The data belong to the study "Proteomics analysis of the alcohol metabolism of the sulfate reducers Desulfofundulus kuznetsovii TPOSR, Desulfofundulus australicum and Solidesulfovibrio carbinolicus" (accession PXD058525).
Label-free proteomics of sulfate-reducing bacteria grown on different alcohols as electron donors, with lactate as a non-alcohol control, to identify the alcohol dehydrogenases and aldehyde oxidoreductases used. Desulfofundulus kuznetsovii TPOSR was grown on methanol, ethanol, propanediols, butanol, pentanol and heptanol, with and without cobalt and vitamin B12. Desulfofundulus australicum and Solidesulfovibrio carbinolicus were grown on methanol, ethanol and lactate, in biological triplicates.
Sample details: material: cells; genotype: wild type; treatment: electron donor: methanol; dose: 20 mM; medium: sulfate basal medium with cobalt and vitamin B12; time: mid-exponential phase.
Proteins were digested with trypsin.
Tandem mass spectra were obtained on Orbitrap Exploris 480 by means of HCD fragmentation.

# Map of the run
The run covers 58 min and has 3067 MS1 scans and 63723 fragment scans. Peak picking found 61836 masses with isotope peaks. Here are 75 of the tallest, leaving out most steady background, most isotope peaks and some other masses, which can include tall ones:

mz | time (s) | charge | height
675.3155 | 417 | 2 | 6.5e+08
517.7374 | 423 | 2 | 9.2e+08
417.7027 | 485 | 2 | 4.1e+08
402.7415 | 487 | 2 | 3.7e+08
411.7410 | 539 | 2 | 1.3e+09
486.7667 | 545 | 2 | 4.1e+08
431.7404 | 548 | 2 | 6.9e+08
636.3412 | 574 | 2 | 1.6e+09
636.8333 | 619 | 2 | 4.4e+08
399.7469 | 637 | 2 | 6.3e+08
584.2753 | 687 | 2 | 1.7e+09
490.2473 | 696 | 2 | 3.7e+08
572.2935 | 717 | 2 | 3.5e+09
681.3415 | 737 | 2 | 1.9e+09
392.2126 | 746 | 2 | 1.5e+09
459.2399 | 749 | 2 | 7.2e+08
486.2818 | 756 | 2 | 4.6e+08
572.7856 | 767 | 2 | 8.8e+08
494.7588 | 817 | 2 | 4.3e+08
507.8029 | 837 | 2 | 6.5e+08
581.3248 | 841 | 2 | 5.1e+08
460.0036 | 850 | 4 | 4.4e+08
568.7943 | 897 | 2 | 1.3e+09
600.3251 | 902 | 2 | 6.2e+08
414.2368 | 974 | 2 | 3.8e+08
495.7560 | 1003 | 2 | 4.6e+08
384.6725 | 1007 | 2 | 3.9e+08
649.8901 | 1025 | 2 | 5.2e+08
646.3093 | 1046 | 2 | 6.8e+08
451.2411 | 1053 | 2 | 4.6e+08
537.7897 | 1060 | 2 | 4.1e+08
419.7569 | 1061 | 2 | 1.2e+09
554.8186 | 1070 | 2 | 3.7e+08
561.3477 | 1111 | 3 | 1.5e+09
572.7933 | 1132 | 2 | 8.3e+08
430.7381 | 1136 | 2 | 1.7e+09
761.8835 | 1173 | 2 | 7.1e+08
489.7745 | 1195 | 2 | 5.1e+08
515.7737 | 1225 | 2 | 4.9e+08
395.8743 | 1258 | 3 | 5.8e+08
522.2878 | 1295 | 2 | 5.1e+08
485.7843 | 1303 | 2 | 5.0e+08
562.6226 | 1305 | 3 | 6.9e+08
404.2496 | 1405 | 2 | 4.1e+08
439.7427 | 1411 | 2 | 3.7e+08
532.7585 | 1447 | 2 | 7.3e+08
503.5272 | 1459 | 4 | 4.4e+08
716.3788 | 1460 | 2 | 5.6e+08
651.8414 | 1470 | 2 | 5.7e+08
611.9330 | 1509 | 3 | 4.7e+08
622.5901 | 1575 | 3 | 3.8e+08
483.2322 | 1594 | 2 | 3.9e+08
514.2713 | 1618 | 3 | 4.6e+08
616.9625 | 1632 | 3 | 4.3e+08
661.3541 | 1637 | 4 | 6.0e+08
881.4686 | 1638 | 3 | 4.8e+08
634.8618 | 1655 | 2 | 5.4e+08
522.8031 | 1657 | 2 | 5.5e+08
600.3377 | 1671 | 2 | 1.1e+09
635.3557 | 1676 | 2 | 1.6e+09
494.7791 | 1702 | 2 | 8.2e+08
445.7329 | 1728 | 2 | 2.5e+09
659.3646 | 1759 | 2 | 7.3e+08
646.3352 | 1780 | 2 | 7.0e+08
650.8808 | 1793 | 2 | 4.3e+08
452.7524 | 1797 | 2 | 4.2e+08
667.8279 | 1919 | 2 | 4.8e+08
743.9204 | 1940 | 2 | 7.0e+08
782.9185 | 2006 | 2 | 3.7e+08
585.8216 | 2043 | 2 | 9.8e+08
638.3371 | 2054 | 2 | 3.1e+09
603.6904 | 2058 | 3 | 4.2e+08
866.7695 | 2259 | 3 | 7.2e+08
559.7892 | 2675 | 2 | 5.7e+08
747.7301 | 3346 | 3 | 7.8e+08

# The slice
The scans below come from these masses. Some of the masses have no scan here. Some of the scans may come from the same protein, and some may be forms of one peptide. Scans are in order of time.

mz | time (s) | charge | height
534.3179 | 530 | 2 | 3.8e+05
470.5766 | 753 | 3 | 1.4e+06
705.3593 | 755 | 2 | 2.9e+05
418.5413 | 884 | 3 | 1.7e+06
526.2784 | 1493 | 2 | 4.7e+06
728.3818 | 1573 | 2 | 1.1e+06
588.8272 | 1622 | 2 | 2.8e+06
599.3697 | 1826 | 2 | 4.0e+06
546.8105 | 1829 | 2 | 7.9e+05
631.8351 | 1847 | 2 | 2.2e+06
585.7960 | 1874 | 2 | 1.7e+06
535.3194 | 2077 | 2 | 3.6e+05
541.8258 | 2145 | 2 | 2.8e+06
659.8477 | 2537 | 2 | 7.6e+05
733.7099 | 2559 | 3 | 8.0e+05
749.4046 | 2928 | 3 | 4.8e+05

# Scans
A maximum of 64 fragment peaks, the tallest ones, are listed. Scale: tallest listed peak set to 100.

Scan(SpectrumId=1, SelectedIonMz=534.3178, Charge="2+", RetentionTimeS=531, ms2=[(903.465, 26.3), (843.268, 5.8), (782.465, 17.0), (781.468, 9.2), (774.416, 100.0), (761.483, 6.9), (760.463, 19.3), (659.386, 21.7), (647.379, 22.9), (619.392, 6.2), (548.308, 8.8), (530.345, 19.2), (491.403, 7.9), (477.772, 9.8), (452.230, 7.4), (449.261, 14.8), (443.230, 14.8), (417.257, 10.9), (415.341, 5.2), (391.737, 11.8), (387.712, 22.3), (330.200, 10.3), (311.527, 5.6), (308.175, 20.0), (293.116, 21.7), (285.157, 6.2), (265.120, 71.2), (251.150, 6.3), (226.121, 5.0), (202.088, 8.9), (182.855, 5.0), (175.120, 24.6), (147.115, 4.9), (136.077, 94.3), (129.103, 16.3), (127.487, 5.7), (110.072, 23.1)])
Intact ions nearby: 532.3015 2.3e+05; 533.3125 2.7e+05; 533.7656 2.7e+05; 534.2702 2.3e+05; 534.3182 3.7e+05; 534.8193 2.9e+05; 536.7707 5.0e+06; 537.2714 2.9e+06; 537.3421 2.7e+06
Possible peptides:
1. LGHLVVHHR 0.99
Fragment annotation:
  110.072 imm(H)
  175.120 y1
  308.175 b3
  449.261 y7++
  477.772 y8++
  548.308 y4
  619.392 b6
  647.379 y5
  760.463 y6
Probably mixed in: YEDEINKR (2+), giving b2 293.116, y3 417.257, y4 530.345, y5 659.386, y6 774.416

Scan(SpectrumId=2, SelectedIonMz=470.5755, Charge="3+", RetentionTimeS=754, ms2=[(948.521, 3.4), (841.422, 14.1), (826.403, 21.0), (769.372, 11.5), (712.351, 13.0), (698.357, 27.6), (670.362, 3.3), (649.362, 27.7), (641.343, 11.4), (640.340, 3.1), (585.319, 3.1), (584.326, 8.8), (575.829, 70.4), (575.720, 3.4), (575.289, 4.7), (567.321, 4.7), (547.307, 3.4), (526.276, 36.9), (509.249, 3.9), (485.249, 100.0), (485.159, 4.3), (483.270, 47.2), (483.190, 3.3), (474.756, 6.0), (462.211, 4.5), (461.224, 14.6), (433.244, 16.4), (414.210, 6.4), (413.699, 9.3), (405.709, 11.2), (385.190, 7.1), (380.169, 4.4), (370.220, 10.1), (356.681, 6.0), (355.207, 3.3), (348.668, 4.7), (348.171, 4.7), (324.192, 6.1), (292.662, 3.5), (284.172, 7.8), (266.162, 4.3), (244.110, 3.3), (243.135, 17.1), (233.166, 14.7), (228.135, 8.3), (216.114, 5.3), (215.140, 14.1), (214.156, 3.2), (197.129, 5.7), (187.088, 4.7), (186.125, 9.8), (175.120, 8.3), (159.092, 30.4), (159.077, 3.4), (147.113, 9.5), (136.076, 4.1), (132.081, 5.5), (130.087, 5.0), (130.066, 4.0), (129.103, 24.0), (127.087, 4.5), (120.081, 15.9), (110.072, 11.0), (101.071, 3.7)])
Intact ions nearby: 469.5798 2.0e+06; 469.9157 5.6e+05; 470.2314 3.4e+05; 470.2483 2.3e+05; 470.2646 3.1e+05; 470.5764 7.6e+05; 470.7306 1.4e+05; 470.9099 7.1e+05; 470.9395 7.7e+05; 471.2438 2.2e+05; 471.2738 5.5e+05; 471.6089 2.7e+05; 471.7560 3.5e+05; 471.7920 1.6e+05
Possible peptides:
1. RAAADVGGWGNAHK 0.99
Fragment annotation:
  110.072 imm(H)
  129.103 y1-H2O
  130.087 y1-NH3
  147.113 y1
  159.092 imm(W)
  216.114 int GW-CO
  244.110 int GW
  266.162 y2-H2O
  284.172 y2
  292.662 b6++
  348.171 y6-NH3++
  355.207 y3
  356.681 y6++
  370.220 b4
  380.169 int GNAH
  385.190 y7++
  413.699 y8++
  485.249 b5
  509.249 y5-NH3
  526.276 y5
  584.326 b6
  641.343 b7
  670.362 a8
  698.357 b8
  712.351 y6
  769.372 y7
  826.403 y8

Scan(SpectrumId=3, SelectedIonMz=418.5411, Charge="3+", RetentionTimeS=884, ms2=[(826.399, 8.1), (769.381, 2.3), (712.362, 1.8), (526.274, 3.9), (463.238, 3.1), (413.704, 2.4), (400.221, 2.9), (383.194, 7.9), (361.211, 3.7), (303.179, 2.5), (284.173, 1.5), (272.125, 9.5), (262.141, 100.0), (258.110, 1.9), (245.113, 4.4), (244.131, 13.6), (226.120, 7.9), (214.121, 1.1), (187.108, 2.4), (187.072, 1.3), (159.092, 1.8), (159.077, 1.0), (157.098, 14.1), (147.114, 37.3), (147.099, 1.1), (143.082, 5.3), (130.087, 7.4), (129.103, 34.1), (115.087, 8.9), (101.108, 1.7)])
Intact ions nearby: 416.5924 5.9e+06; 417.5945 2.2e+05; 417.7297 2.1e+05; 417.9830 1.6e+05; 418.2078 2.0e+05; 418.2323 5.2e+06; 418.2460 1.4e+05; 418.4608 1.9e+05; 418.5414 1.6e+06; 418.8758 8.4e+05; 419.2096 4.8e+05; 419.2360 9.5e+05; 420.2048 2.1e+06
Relative to scan 2, the neutral mass is about 156.10 Da lighter. Shared peaks include scan 2's y1, y2, y5, y6, y7, y8 and y8++. Moved by the same mass: scan 2's b4 to 214.121 (b3 here).
Possible peptides:
1. AAADVGGWGNAHK 0.99
Fragment annotation:
  101.108 imm(K)
  115.087 a2
  129.103 y1-H2O
  130.087 y1-NH3
  143.082 b2
  147.114 y1
  159.092 imm(W)
  214.121 b3
  258.110 int AAD
  272.125 int DVG
  284.173 y2
  413.704 y8++
  463.238 y9++
  526.274 y5
  712.362 y6
  769.381 y7
  826.399 y8

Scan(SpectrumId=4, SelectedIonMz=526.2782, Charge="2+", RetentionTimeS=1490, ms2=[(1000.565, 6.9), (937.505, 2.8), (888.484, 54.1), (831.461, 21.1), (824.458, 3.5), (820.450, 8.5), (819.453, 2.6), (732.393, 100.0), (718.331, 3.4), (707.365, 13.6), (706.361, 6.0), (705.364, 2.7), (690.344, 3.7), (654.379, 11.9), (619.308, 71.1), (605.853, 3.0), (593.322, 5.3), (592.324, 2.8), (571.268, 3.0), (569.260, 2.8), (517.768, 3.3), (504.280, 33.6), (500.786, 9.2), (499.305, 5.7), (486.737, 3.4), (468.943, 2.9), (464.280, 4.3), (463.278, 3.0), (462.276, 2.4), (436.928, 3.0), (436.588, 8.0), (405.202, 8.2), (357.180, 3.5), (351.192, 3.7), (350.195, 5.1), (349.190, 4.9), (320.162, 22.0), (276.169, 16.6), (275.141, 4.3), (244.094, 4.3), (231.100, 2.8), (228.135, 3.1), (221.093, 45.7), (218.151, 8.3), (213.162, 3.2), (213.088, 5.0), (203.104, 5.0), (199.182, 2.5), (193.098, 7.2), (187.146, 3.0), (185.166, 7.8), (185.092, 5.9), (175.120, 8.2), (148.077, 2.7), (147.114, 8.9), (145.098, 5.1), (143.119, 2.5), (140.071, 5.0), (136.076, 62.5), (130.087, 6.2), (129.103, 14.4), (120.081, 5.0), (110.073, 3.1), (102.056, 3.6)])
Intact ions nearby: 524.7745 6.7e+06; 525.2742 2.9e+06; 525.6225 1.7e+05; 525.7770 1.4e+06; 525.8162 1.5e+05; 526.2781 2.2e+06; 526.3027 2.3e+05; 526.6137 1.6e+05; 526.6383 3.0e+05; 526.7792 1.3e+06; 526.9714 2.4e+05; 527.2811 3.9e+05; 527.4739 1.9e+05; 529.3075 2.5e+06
Possible peptides:
1. YGVLDVETR 0.99
Fragment annotation:
  102.056 imm(E)
  136.076 imm(Y)
  175.120 y1
  185.166 int VL-CO
  193.098 a2
  203.104 int ET-CO
  213.088 int ET-H2O
  213.162 int VL
  221.093 b2
  231.100 int ET
  276.169 y2
  320.162 b3
  504.280 y4
  517.768 parent-NH3++
  619.308 y5
  732.393 y6
  831.461 y7
  888.484 y8

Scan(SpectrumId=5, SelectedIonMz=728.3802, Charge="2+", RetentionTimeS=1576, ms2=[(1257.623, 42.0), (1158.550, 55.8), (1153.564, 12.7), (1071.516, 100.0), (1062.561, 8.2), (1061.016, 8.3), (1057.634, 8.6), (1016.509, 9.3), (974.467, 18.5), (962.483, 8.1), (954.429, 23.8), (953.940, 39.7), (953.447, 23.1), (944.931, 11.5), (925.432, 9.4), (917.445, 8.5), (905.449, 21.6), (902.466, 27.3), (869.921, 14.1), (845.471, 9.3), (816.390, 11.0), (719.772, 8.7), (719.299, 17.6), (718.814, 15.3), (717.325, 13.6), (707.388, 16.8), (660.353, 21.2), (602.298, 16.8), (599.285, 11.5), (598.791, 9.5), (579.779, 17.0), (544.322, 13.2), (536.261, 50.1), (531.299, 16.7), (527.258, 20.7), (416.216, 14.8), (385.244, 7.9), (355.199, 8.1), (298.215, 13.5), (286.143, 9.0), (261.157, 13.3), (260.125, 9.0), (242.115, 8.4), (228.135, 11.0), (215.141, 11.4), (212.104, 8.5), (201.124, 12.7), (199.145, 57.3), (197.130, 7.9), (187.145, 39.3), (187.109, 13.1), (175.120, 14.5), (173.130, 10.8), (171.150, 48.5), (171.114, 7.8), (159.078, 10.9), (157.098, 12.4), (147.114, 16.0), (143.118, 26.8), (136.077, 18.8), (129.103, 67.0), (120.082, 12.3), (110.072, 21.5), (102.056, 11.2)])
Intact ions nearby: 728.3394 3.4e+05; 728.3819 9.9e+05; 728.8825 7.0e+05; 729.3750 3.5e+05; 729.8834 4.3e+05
Possible peptides:
1. VVVSPGTVDYYTR 0.99
Fragment annotation:
  136.077 imm(Y)
  159.078 int GT
  171.150 a2
  173.130 int TV-CO
  175.120 y1
  187.109 int VS
  199.145 b2
  201.124 int TV
  242.115 int SPG
  298.215 b3
  355.199 int PGTV
  385.244 b4
  527.258 y9-H2O++
  536.261 y9++
  579.779 y10++
  602.298 y4
  717.325 y5
  816.390 y6
  917.445 y7
  974.467 y8
  1071.516 y9
  1158.550 y10
  1257.623 y11

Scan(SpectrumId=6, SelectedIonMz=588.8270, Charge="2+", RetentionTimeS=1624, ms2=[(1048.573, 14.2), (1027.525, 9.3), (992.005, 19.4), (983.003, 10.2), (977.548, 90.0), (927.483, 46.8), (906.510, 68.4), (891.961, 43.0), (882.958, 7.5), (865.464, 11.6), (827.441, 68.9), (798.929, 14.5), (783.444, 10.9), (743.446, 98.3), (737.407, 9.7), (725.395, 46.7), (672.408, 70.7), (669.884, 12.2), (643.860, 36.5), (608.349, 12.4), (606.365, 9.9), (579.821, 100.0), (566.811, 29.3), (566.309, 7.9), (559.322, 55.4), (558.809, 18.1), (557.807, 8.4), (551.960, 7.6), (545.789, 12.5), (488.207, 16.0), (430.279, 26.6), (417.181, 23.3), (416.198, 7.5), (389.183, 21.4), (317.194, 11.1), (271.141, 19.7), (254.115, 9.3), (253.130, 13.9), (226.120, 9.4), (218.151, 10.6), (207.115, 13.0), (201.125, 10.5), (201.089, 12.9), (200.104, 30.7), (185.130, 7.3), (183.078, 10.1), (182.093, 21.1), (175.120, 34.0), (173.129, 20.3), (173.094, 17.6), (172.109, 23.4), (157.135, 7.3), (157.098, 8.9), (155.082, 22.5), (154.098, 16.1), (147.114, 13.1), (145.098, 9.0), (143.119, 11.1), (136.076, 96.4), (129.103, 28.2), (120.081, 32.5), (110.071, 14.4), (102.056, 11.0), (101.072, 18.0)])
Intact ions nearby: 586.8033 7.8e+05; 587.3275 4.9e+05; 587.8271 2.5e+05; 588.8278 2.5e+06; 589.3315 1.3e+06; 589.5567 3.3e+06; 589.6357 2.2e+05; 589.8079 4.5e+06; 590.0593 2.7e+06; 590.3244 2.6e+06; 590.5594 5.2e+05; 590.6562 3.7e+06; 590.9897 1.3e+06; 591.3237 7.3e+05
Possible peptides:
1. QAAYALELAAR 0.99
Fragment annotation:
  101.072 a1
  102.056 imm(E)
  136.076 imm(Y)
  157.135 int AL-CO
  172.109 a2
  175.120 y1
  182.093 b2-H2O
  183.078 b2-NH3
  185.130 int AL
  200.104 b2
  253.130 b3-H2O
  254.115 b3-NH3
  271.141 b3
  317.194 y3
  416.198 b4-H2O
  417.181 b4-NH3
  430.279 y4
  559.322 y5
  579.821 parent-H2O++
  672.408 y6
  743.446 y7
  906.510 y8
  977.548 y9

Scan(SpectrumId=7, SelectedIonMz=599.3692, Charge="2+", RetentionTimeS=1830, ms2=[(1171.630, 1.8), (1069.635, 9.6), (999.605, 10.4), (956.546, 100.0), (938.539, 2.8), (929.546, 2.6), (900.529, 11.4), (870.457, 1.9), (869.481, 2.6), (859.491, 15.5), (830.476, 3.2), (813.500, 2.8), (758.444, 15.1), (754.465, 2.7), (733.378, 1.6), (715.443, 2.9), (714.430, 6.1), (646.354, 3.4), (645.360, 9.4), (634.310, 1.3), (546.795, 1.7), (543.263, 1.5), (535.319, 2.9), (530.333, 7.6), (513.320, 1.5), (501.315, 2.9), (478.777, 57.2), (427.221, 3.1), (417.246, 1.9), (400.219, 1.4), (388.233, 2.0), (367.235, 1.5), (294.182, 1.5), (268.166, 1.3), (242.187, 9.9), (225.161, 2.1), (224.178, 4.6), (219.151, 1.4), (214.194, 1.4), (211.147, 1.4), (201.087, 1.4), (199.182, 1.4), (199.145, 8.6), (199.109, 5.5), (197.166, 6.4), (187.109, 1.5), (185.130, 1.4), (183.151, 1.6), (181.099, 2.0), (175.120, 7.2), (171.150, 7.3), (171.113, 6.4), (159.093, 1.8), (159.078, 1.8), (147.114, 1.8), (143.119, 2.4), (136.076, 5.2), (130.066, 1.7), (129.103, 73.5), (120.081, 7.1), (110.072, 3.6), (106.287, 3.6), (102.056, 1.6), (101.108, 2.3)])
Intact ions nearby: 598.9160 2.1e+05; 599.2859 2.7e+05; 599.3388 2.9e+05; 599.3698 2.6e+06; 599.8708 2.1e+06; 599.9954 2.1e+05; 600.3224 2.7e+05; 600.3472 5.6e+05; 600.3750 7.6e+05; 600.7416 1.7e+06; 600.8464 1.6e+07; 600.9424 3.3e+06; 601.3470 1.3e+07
Possible peptides:
1. KLPTLDILER 0.99
Fragment annotation:
  101.108 a1
  102.056 imm(E)
  171.113 int PT-CO
  175.120 y1
  181.099 int PT-H2O
  183.151 int LP-CO
  199.109 int PT
  211.147 int LP
  214.194 a2
  224.178 b2-H2O
  225.161 b2-NH3
  242.187 b2
  400.219 y3-NH3
  417.246 y3
  427.221 int PTLD
  478.777 y8++
  530.333 y4
  535.319 y9++
  645.360 y5
  758.444 y6
  859.491 y7
  938.539 y8-H2O
  956.546 y8
  1069.635 y9
Probably mixed in: VVVSVNVIGGVR (2+), giving b2 199.145, y4 388.233, y5 501.315, y7 714.430, y8 813.500, y9 900.529, y10 999.605

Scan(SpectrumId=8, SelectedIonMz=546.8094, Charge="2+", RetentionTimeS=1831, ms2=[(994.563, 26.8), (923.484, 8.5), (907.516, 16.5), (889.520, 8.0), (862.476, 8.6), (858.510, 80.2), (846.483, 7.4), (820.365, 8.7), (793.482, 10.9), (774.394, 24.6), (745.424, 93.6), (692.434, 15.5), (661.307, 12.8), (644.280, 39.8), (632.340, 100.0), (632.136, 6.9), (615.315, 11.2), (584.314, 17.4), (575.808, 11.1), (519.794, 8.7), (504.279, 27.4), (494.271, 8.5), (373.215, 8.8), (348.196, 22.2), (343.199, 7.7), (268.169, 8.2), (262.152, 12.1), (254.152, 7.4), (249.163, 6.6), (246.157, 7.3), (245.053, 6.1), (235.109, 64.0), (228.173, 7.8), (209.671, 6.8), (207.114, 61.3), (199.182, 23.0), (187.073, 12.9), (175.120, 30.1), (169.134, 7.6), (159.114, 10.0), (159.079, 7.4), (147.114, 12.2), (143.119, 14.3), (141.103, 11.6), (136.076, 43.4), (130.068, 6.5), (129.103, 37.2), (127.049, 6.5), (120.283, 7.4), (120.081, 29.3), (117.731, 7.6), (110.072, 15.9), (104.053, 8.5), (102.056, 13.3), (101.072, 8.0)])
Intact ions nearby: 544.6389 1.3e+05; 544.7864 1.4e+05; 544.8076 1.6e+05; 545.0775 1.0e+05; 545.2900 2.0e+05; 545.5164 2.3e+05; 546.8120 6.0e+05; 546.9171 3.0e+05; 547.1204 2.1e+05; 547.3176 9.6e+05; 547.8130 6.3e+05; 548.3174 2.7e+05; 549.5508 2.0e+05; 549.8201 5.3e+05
Possible peptides: not identified

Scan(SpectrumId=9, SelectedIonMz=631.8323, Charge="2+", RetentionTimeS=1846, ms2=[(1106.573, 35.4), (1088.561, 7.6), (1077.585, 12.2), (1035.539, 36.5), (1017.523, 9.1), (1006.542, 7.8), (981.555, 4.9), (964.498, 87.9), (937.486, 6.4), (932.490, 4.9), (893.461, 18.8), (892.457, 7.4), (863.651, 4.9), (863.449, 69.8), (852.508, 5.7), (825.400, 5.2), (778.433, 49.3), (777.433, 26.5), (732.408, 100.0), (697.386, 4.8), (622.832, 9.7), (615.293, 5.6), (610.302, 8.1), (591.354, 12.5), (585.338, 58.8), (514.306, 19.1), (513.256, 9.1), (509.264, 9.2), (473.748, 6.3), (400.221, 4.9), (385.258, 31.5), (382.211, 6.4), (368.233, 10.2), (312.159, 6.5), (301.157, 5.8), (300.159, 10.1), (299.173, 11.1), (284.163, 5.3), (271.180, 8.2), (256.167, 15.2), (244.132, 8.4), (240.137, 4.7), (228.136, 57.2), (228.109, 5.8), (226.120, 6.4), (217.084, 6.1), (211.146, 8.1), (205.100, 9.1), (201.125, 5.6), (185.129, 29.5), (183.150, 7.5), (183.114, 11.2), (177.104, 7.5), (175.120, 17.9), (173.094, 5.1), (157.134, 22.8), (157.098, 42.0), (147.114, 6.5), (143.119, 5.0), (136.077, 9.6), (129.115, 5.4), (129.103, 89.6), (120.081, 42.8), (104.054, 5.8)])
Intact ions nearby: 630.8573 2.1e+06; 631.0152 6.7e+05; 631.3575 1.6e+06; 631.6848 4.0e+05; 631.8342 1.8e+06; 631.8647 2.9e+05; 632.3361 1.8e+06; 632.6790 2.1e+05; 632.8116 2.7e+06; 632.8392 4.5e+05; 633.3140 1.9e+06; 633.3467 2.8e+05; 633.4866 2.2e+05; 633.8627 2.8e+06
Possible peptides:
1. GVAATMFAEPLR 0.99
Fragment annotation:
  104.054 imm(M)
  120.081 imm(F)
  129.103 a2
  129.115 imm(R)
  157.098 b2
  173.094 int AT
  175.120 y1
  183.150 int PL-CO
  211.146 int PL
  226.120 int AAT-H2O
  228.136 b3
  244.132 int AAT
  271.180 y2-NH3
  299.173 b4
  368.233 y3-NH3
  382.211 b5-H2O
  385.258 y3
  400.221 b5
  473.748 y8-H2O++
  509.264 y9-H2O++
  513.256 b6-H2O
  514.306 y4
  585.338 y5
  622.832 parent-H2O++
  732.408 y6
  863.449 y7
  964.498 y8
  1017.523 y9-H2O
  1035.539 y9
  1106.573 y10

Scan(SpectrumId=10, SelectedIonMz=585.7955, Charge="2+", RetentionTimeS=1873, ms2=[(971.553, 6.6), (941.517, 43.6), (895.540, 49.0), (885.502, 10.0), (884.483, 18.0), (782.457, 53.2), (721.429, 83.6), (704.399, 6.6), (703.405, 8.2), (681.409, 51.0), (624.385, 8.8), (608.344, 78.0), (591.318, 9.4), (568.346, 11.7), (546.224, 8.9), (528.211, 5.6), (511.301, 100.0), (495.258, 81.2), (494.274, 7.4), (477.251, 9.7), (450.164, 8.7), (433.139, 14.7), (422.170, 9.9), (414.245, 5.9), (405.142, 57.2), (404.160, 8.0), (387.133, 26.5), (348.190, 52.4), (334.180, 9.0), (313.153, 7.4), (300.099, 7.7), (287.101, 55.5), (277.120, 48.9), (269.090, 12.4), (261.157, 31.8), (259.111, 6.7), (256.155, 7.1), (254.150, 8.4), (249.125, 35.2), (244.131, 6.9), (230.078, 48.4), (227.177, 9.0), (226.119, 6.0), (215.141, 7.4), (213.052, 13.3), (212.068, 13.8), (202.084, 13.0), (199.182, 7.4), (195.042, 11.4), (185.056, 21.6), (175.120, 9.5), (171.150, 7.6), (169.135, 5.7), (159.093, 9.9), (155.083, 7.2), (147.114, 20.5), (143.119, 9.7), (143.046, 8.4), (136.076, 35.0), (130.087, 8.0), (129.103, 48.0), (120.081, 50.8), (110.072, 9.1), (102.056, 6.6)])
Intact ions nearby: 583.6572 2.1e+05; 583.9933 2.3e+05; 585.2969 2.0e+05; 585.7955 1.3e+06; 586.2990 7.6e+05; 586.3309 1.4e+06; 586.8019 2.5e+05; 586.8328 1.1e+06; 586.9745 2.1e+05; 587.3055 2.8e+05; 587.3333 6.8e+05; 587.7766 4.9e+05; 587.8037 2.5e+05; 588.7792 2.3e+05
Possible peptides:
1. DNGYLLFSNK 0.99
Fragment annotation:
  120.081 imm(F)
  129.103 y1-H2O
  130.087 y1-NH3
  136.076 imm(Y)
  147.114 y1
  199.182 int LL-CO
  202.084 a2
  212.068 b2-H2O
  213.052 b2-NH3
  227.177 int LL
  230.078 b2
  244.131 y2-NH3
  261.157 y2
  269.090 b3-H2O
  287.101 b3
  334.180 int GYL
  348.190 y3
  422.170 a4
  433.139 b4-NH3
  450.164 b4
  477.251 y4-H2O
  495.258 y4
  546.224 b5-NH3
  591.318 y5-NH3
  608.344 y5
  704.399 y6-NH3
  721.429 y6
  941.517 y8
Probably mixed in: FELTGLPPAAR (2+), giving y1 175.120, b2 277.120, y4 414.245, y5 511.301, y6 624.385, y7 681.409, y8 782.457, y9 895.540

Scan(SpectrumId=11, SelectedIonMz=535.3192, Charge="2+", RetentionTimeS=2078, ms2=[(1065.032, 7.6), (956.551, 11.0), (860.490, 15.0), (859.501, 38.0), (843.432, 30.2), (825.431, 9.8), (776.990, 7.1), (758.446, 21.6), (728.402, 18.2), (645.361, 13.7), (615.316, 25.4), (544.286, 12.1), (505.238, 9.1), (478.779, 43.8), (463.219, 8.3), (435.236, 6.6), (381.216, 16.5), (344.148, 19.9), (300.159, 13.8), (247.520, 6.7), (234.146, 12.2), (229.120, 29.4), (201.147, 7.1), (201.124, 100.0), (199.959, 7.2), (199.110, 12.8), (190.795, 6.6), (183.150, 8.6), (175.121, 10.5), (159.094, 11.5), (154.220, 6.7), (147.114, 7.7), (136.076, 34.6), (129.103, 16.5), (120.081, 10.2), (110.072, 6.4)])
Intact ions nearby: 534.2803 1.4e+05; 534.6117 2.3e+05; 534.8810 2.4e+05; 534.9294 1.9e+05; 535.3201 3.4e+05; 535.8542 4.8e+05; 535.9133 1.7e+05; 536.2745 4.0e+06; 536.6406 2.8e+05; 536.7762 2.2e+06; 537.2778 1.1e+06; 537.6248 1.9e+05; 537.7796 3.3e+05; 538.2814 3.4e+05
Against scan 7, the neutral mass is about 128.10 Da lighter. Recurring here: scan 7's y1, y5, y6, y7, y8 and y8++.
Possible peptides:
1. LPTLDILER 0.95
Fragment annotation:
  175.121 y1
  183.150 a2
  478.779 y8++
  645.361 y5
  758.446 y6
  859.501 y7
  956.551 y8
Probably mixed in: DLDLAYFSK (2+), giving y1 147.114, b2 229.120, y2 234.146, b3 344.148, y3 381.216, y4 544.286, y5 615.316, y6 728.402, y7 843.432

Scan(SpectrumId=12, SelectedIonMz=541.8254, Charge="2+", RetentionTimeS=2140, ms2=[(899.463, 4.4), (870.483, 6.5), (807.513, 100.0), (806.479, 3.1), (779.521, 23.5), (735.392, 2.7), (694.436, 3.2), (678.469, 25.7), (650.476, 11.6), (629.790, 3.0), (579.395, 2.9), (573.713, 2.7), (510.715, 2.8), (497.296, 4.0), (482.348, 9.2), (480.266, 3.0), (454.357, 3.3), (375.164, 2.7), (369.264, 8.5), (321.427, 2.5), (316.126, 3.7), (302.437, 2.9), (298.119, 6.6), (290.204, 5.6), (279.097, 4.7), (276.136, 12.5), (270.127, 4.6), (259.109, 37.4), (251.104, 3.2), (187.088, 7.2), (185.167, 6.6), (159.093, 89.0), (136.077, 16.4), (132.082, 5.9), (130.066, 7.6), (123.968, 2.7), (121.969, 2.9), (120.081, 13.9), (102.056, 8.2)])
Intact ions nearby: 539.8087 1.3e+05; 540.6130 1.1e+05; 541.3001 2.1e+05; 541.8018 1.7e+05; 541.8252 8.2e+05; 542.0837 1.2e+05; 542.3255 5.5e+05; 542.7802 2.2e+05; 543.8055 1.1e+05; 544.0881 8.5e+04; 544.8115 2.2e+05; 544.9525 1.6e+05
Possible peptides:
1. IVRLPVEWA 0.99
Fragment annotation:
  102.056 imm(E)
  159.093 imm(W)
  185.167 a2
  276.136 y2
  290.204 b5++
  369.264 b3
  482.348 b4
  497.296 b8++
  579.395 b5
  650.476 a6
  678.469 b6
  779.521 a7
  807.513 b7
  870.483 y7

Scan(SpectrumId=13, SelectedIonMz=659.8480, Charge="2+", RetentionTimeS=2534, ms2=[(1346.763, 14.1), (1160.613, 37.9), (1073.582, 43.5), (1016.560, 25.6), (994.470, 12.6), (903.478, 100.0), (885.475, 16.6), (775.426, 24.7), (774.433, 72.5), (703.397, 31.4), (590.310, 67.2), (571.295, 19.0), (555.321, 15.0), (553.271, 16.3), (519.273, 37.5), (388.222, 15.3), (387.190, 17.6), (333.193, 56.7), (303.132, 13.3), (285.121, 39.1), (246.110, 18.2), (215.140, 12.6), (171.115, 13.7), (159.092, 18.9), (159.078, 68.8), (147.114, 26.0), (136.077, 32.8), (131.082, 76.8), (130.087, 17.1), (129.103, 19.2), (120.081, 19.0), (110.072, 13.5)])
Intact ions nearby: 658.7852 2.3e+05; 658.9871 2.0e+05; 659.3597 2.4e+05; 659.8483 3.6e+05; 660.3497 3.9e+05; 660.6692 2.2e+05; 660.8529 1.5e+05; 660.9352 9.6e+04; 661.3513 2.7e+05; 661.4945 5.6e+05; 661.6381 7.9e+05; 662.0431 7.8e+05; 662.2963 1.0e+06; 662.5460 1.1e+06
Possible peptides:
1. SASGLEALAWWK 0.99
Fragment annotation:
  129.103 y1-H2O
  130.087 y1-NH3
  131.082 a2
  147.114 y1
  159.078 b2
  159.092 imm(W)
  171.115 int GL
  246.110 b3
  285.121 b4-H2O
  303.132 b4
  333.193 y2
  387.190 int SGLE
  519.273 y3
  590.310 y4
  703.397 y5
  774.433 y6
  885.475 y7-H2O
  903.478 y7
  1016.560 y8
  1073.582 y9
  1160.613 y10

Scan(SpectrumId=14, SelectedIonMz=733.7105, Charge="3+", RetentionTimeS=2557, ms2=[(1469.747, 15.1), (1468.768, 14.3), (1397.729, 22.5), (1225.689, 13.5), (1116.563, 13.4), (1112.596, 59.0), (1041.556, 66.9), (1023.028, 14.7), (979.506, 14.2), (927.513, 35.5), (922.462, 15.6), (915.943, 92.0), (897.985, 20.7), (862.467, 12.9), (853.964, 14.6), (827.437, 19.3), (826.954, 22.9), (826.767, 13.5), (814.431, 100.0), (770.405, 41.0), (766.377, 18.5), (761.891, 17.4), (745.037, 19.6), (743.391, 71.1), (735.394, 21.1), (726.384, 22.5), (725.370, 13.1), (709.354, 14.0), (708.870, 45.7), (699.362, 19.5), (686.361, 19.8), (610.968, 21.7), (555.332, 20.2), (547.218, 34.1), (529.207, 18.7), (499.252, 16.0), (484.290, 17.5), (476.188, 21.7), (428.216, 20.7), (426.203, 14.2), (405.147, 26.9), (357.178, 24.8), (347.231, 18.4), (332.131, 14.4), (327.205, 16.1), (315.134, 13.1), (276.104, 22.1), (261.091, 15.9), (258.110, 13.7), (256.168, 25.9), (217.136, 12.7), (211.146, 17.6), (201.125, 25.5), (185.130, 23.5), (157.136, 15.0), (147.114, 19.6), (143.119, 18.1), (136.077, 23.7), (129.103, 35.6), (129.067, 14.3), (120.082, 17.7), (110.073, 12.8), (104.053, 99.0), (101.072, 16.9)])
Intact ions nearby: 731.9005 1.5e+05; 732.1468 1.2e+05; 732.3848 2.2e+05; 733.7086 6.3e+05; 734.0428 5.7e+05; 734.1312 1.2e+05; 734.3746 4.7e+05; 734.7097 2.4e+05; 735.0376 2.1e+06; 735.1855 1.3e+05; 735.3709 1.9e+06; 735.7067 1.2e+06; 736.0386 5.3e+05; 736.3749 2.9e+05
Possible peptides:
1. SGMEAALAAGDLANLAGMAHSLK 0.99
Fragment annotation:
  101.072 int AG-CO
  104.053 imm(M)
  110.073 imm(H)
  129.067 int AG
  129.103 y1-H2O
  147.114 y1
  157.136 int AL-CO
  185.130 int AL
  201.125 int SL
  256.168 int AAL
  261.091 int ME
  276.104 b3
  315.134 int AAGD
  327.205 int AALA
  332.131 int MEA
  347.231 y3
  357.178 int AGDL
  405.147 b4
  476.188 b5
  484.290 y4
  529.207 b6-H2O
  547.218 b6
  555.332 y5
  699.362 y14++
  743.391 y7
  761.891 y16-NH3++
  770.405 y16++
  814.431 y8
  826.954 y17++
  862.467 y18++
  897.985 y19++
  927.513 y9
  1041.556 y10
  1112.596 y11
  1225.689 y12
  1397.729 y14
  1468.768 y15

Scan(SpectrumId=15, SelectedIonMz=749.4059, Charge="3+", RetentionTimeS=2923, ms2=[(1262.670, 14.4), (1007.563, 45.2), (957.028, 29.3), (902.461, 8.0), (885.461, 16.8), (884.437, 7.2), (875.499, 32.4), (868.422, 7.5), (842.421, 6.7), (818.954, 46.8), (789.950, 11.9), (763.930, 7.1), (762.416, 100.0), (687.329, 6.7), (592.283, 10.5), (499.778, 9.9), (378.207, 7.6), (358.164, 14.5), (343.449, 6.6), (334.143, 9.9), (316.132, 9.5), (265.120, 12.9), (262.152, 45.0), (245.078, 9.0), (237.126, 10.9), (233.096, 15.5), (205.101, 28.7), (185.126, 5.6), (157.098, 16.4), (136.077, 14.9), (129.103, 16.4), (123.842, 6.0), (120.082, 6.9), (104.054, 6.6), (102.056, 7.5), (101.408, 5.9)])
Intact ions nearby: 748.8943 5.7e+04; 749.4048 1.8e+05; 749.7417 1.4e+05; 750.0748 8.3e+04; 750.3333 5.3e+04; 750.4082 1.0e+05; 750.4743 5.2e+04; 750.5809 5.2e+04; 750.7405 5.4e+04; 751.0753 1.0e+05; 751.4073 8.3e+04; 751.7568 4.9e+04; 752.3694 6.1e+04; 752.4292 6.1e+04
Possible peptides:
1. TMTYLLPVLEEVIRNPDSR 0.90
Fragment annotation:
  102.056 imm(E)
  104.054 imm(M)
  136.077 imm(Y)
  205.101 a2
  233.096 b2
  237.126 int TY-CO
  262.152 y2
  265.120 int TY
  316.132 b3-H2O
  334.143 b3
  358.164 int EEV
  592.283 b5-H2O
  762.416 y13++
  818.954 y14++
  875.499 y15++
  957.028 y16++
  1007.563 y17++

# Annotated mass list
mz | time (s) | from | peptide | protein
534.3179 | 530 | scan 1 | LGHLVVHHR | DEAD/DEAH box helicase (A0A4P6I5J6)
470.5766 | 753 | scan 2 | RAAADVGGWGNAHK | DEAD/DEAH box helicase (A0A4P6I5J6)
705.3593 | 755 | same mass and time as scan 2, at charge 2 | RAAADVGGWGNAHK | DEAD/DEAH box helicase (A0A4P6I5J6)
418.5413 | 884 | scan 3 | AAADVGGWGNAHK | DEAD/DEAH box helicase (A0A4P6I5J6)
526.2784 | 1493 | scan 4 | YGVLDVETR | DEAD/DEAH box helicase (A0A4P6I5J6)
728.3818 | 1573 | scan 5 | VVVSPGTVDYYTR | DEAD/DEAH box helicase (A0A4P6I5J6)
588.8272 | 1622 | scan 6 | QAAYALELAAR | Hpt domain-containing protein (A0A4P6HSL1)
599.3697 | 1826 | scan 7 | KLPTLDILER | DEAD/DEAH box helicase (A0A4P6I5J6)
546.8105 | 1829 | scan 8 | unknown | -
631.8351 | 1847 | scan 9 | GVAATMFAEPLR | Hpt domain-containing protein (A0A4P6HSL1)
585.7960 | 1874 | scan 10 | DNGYLLFSNK | DEAD/DEAH box helicase (A0A4P6I5J6)
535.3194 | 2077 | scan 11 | LPTLDILER | DEAD/DEAH box helicase (A0A4P6I5J6)
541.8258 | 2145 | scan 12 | IVRLPVEWA | DEAD/DEAH box helicase (A0A4P6I5J6)
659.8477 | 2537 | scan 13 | SASGLEALAWWK | DEAD/DEAH box helicase (A0A4P6I5J6)
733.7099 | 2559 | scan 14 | SGMEAALAAGDLANLAGMAHSLK | Hpt domain-containing protein (A0A4P6HSL1)
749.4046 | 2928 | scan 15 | TMTYLLPVLEEVIRNPDSR | DEAD/DEAH box helicase (A0A4P6I5J6)

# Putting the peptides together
- Scans 1, 2, 3, 4, 5, 7, 10, 11, 12, 13 and 15: 11 peptides of DEAD/DEAH box helicase (C3Y92_19795, A0A4P6I5J6, Solidesulfovibrio carbinolicus). These scans cover residues 40-48, 108-126, 562-574, 813-835, 895-904, 928-939, 966-975 and 979-987 of its 987 residues.
- Scans 6, 9 and 14: 3 peptides of Hpt domain-containing protein (C3Y92_14560, A0A4P6HSL1, Solidesulfovibrio carbinolicus). These scans cover residues 40-85 of its 112 residues.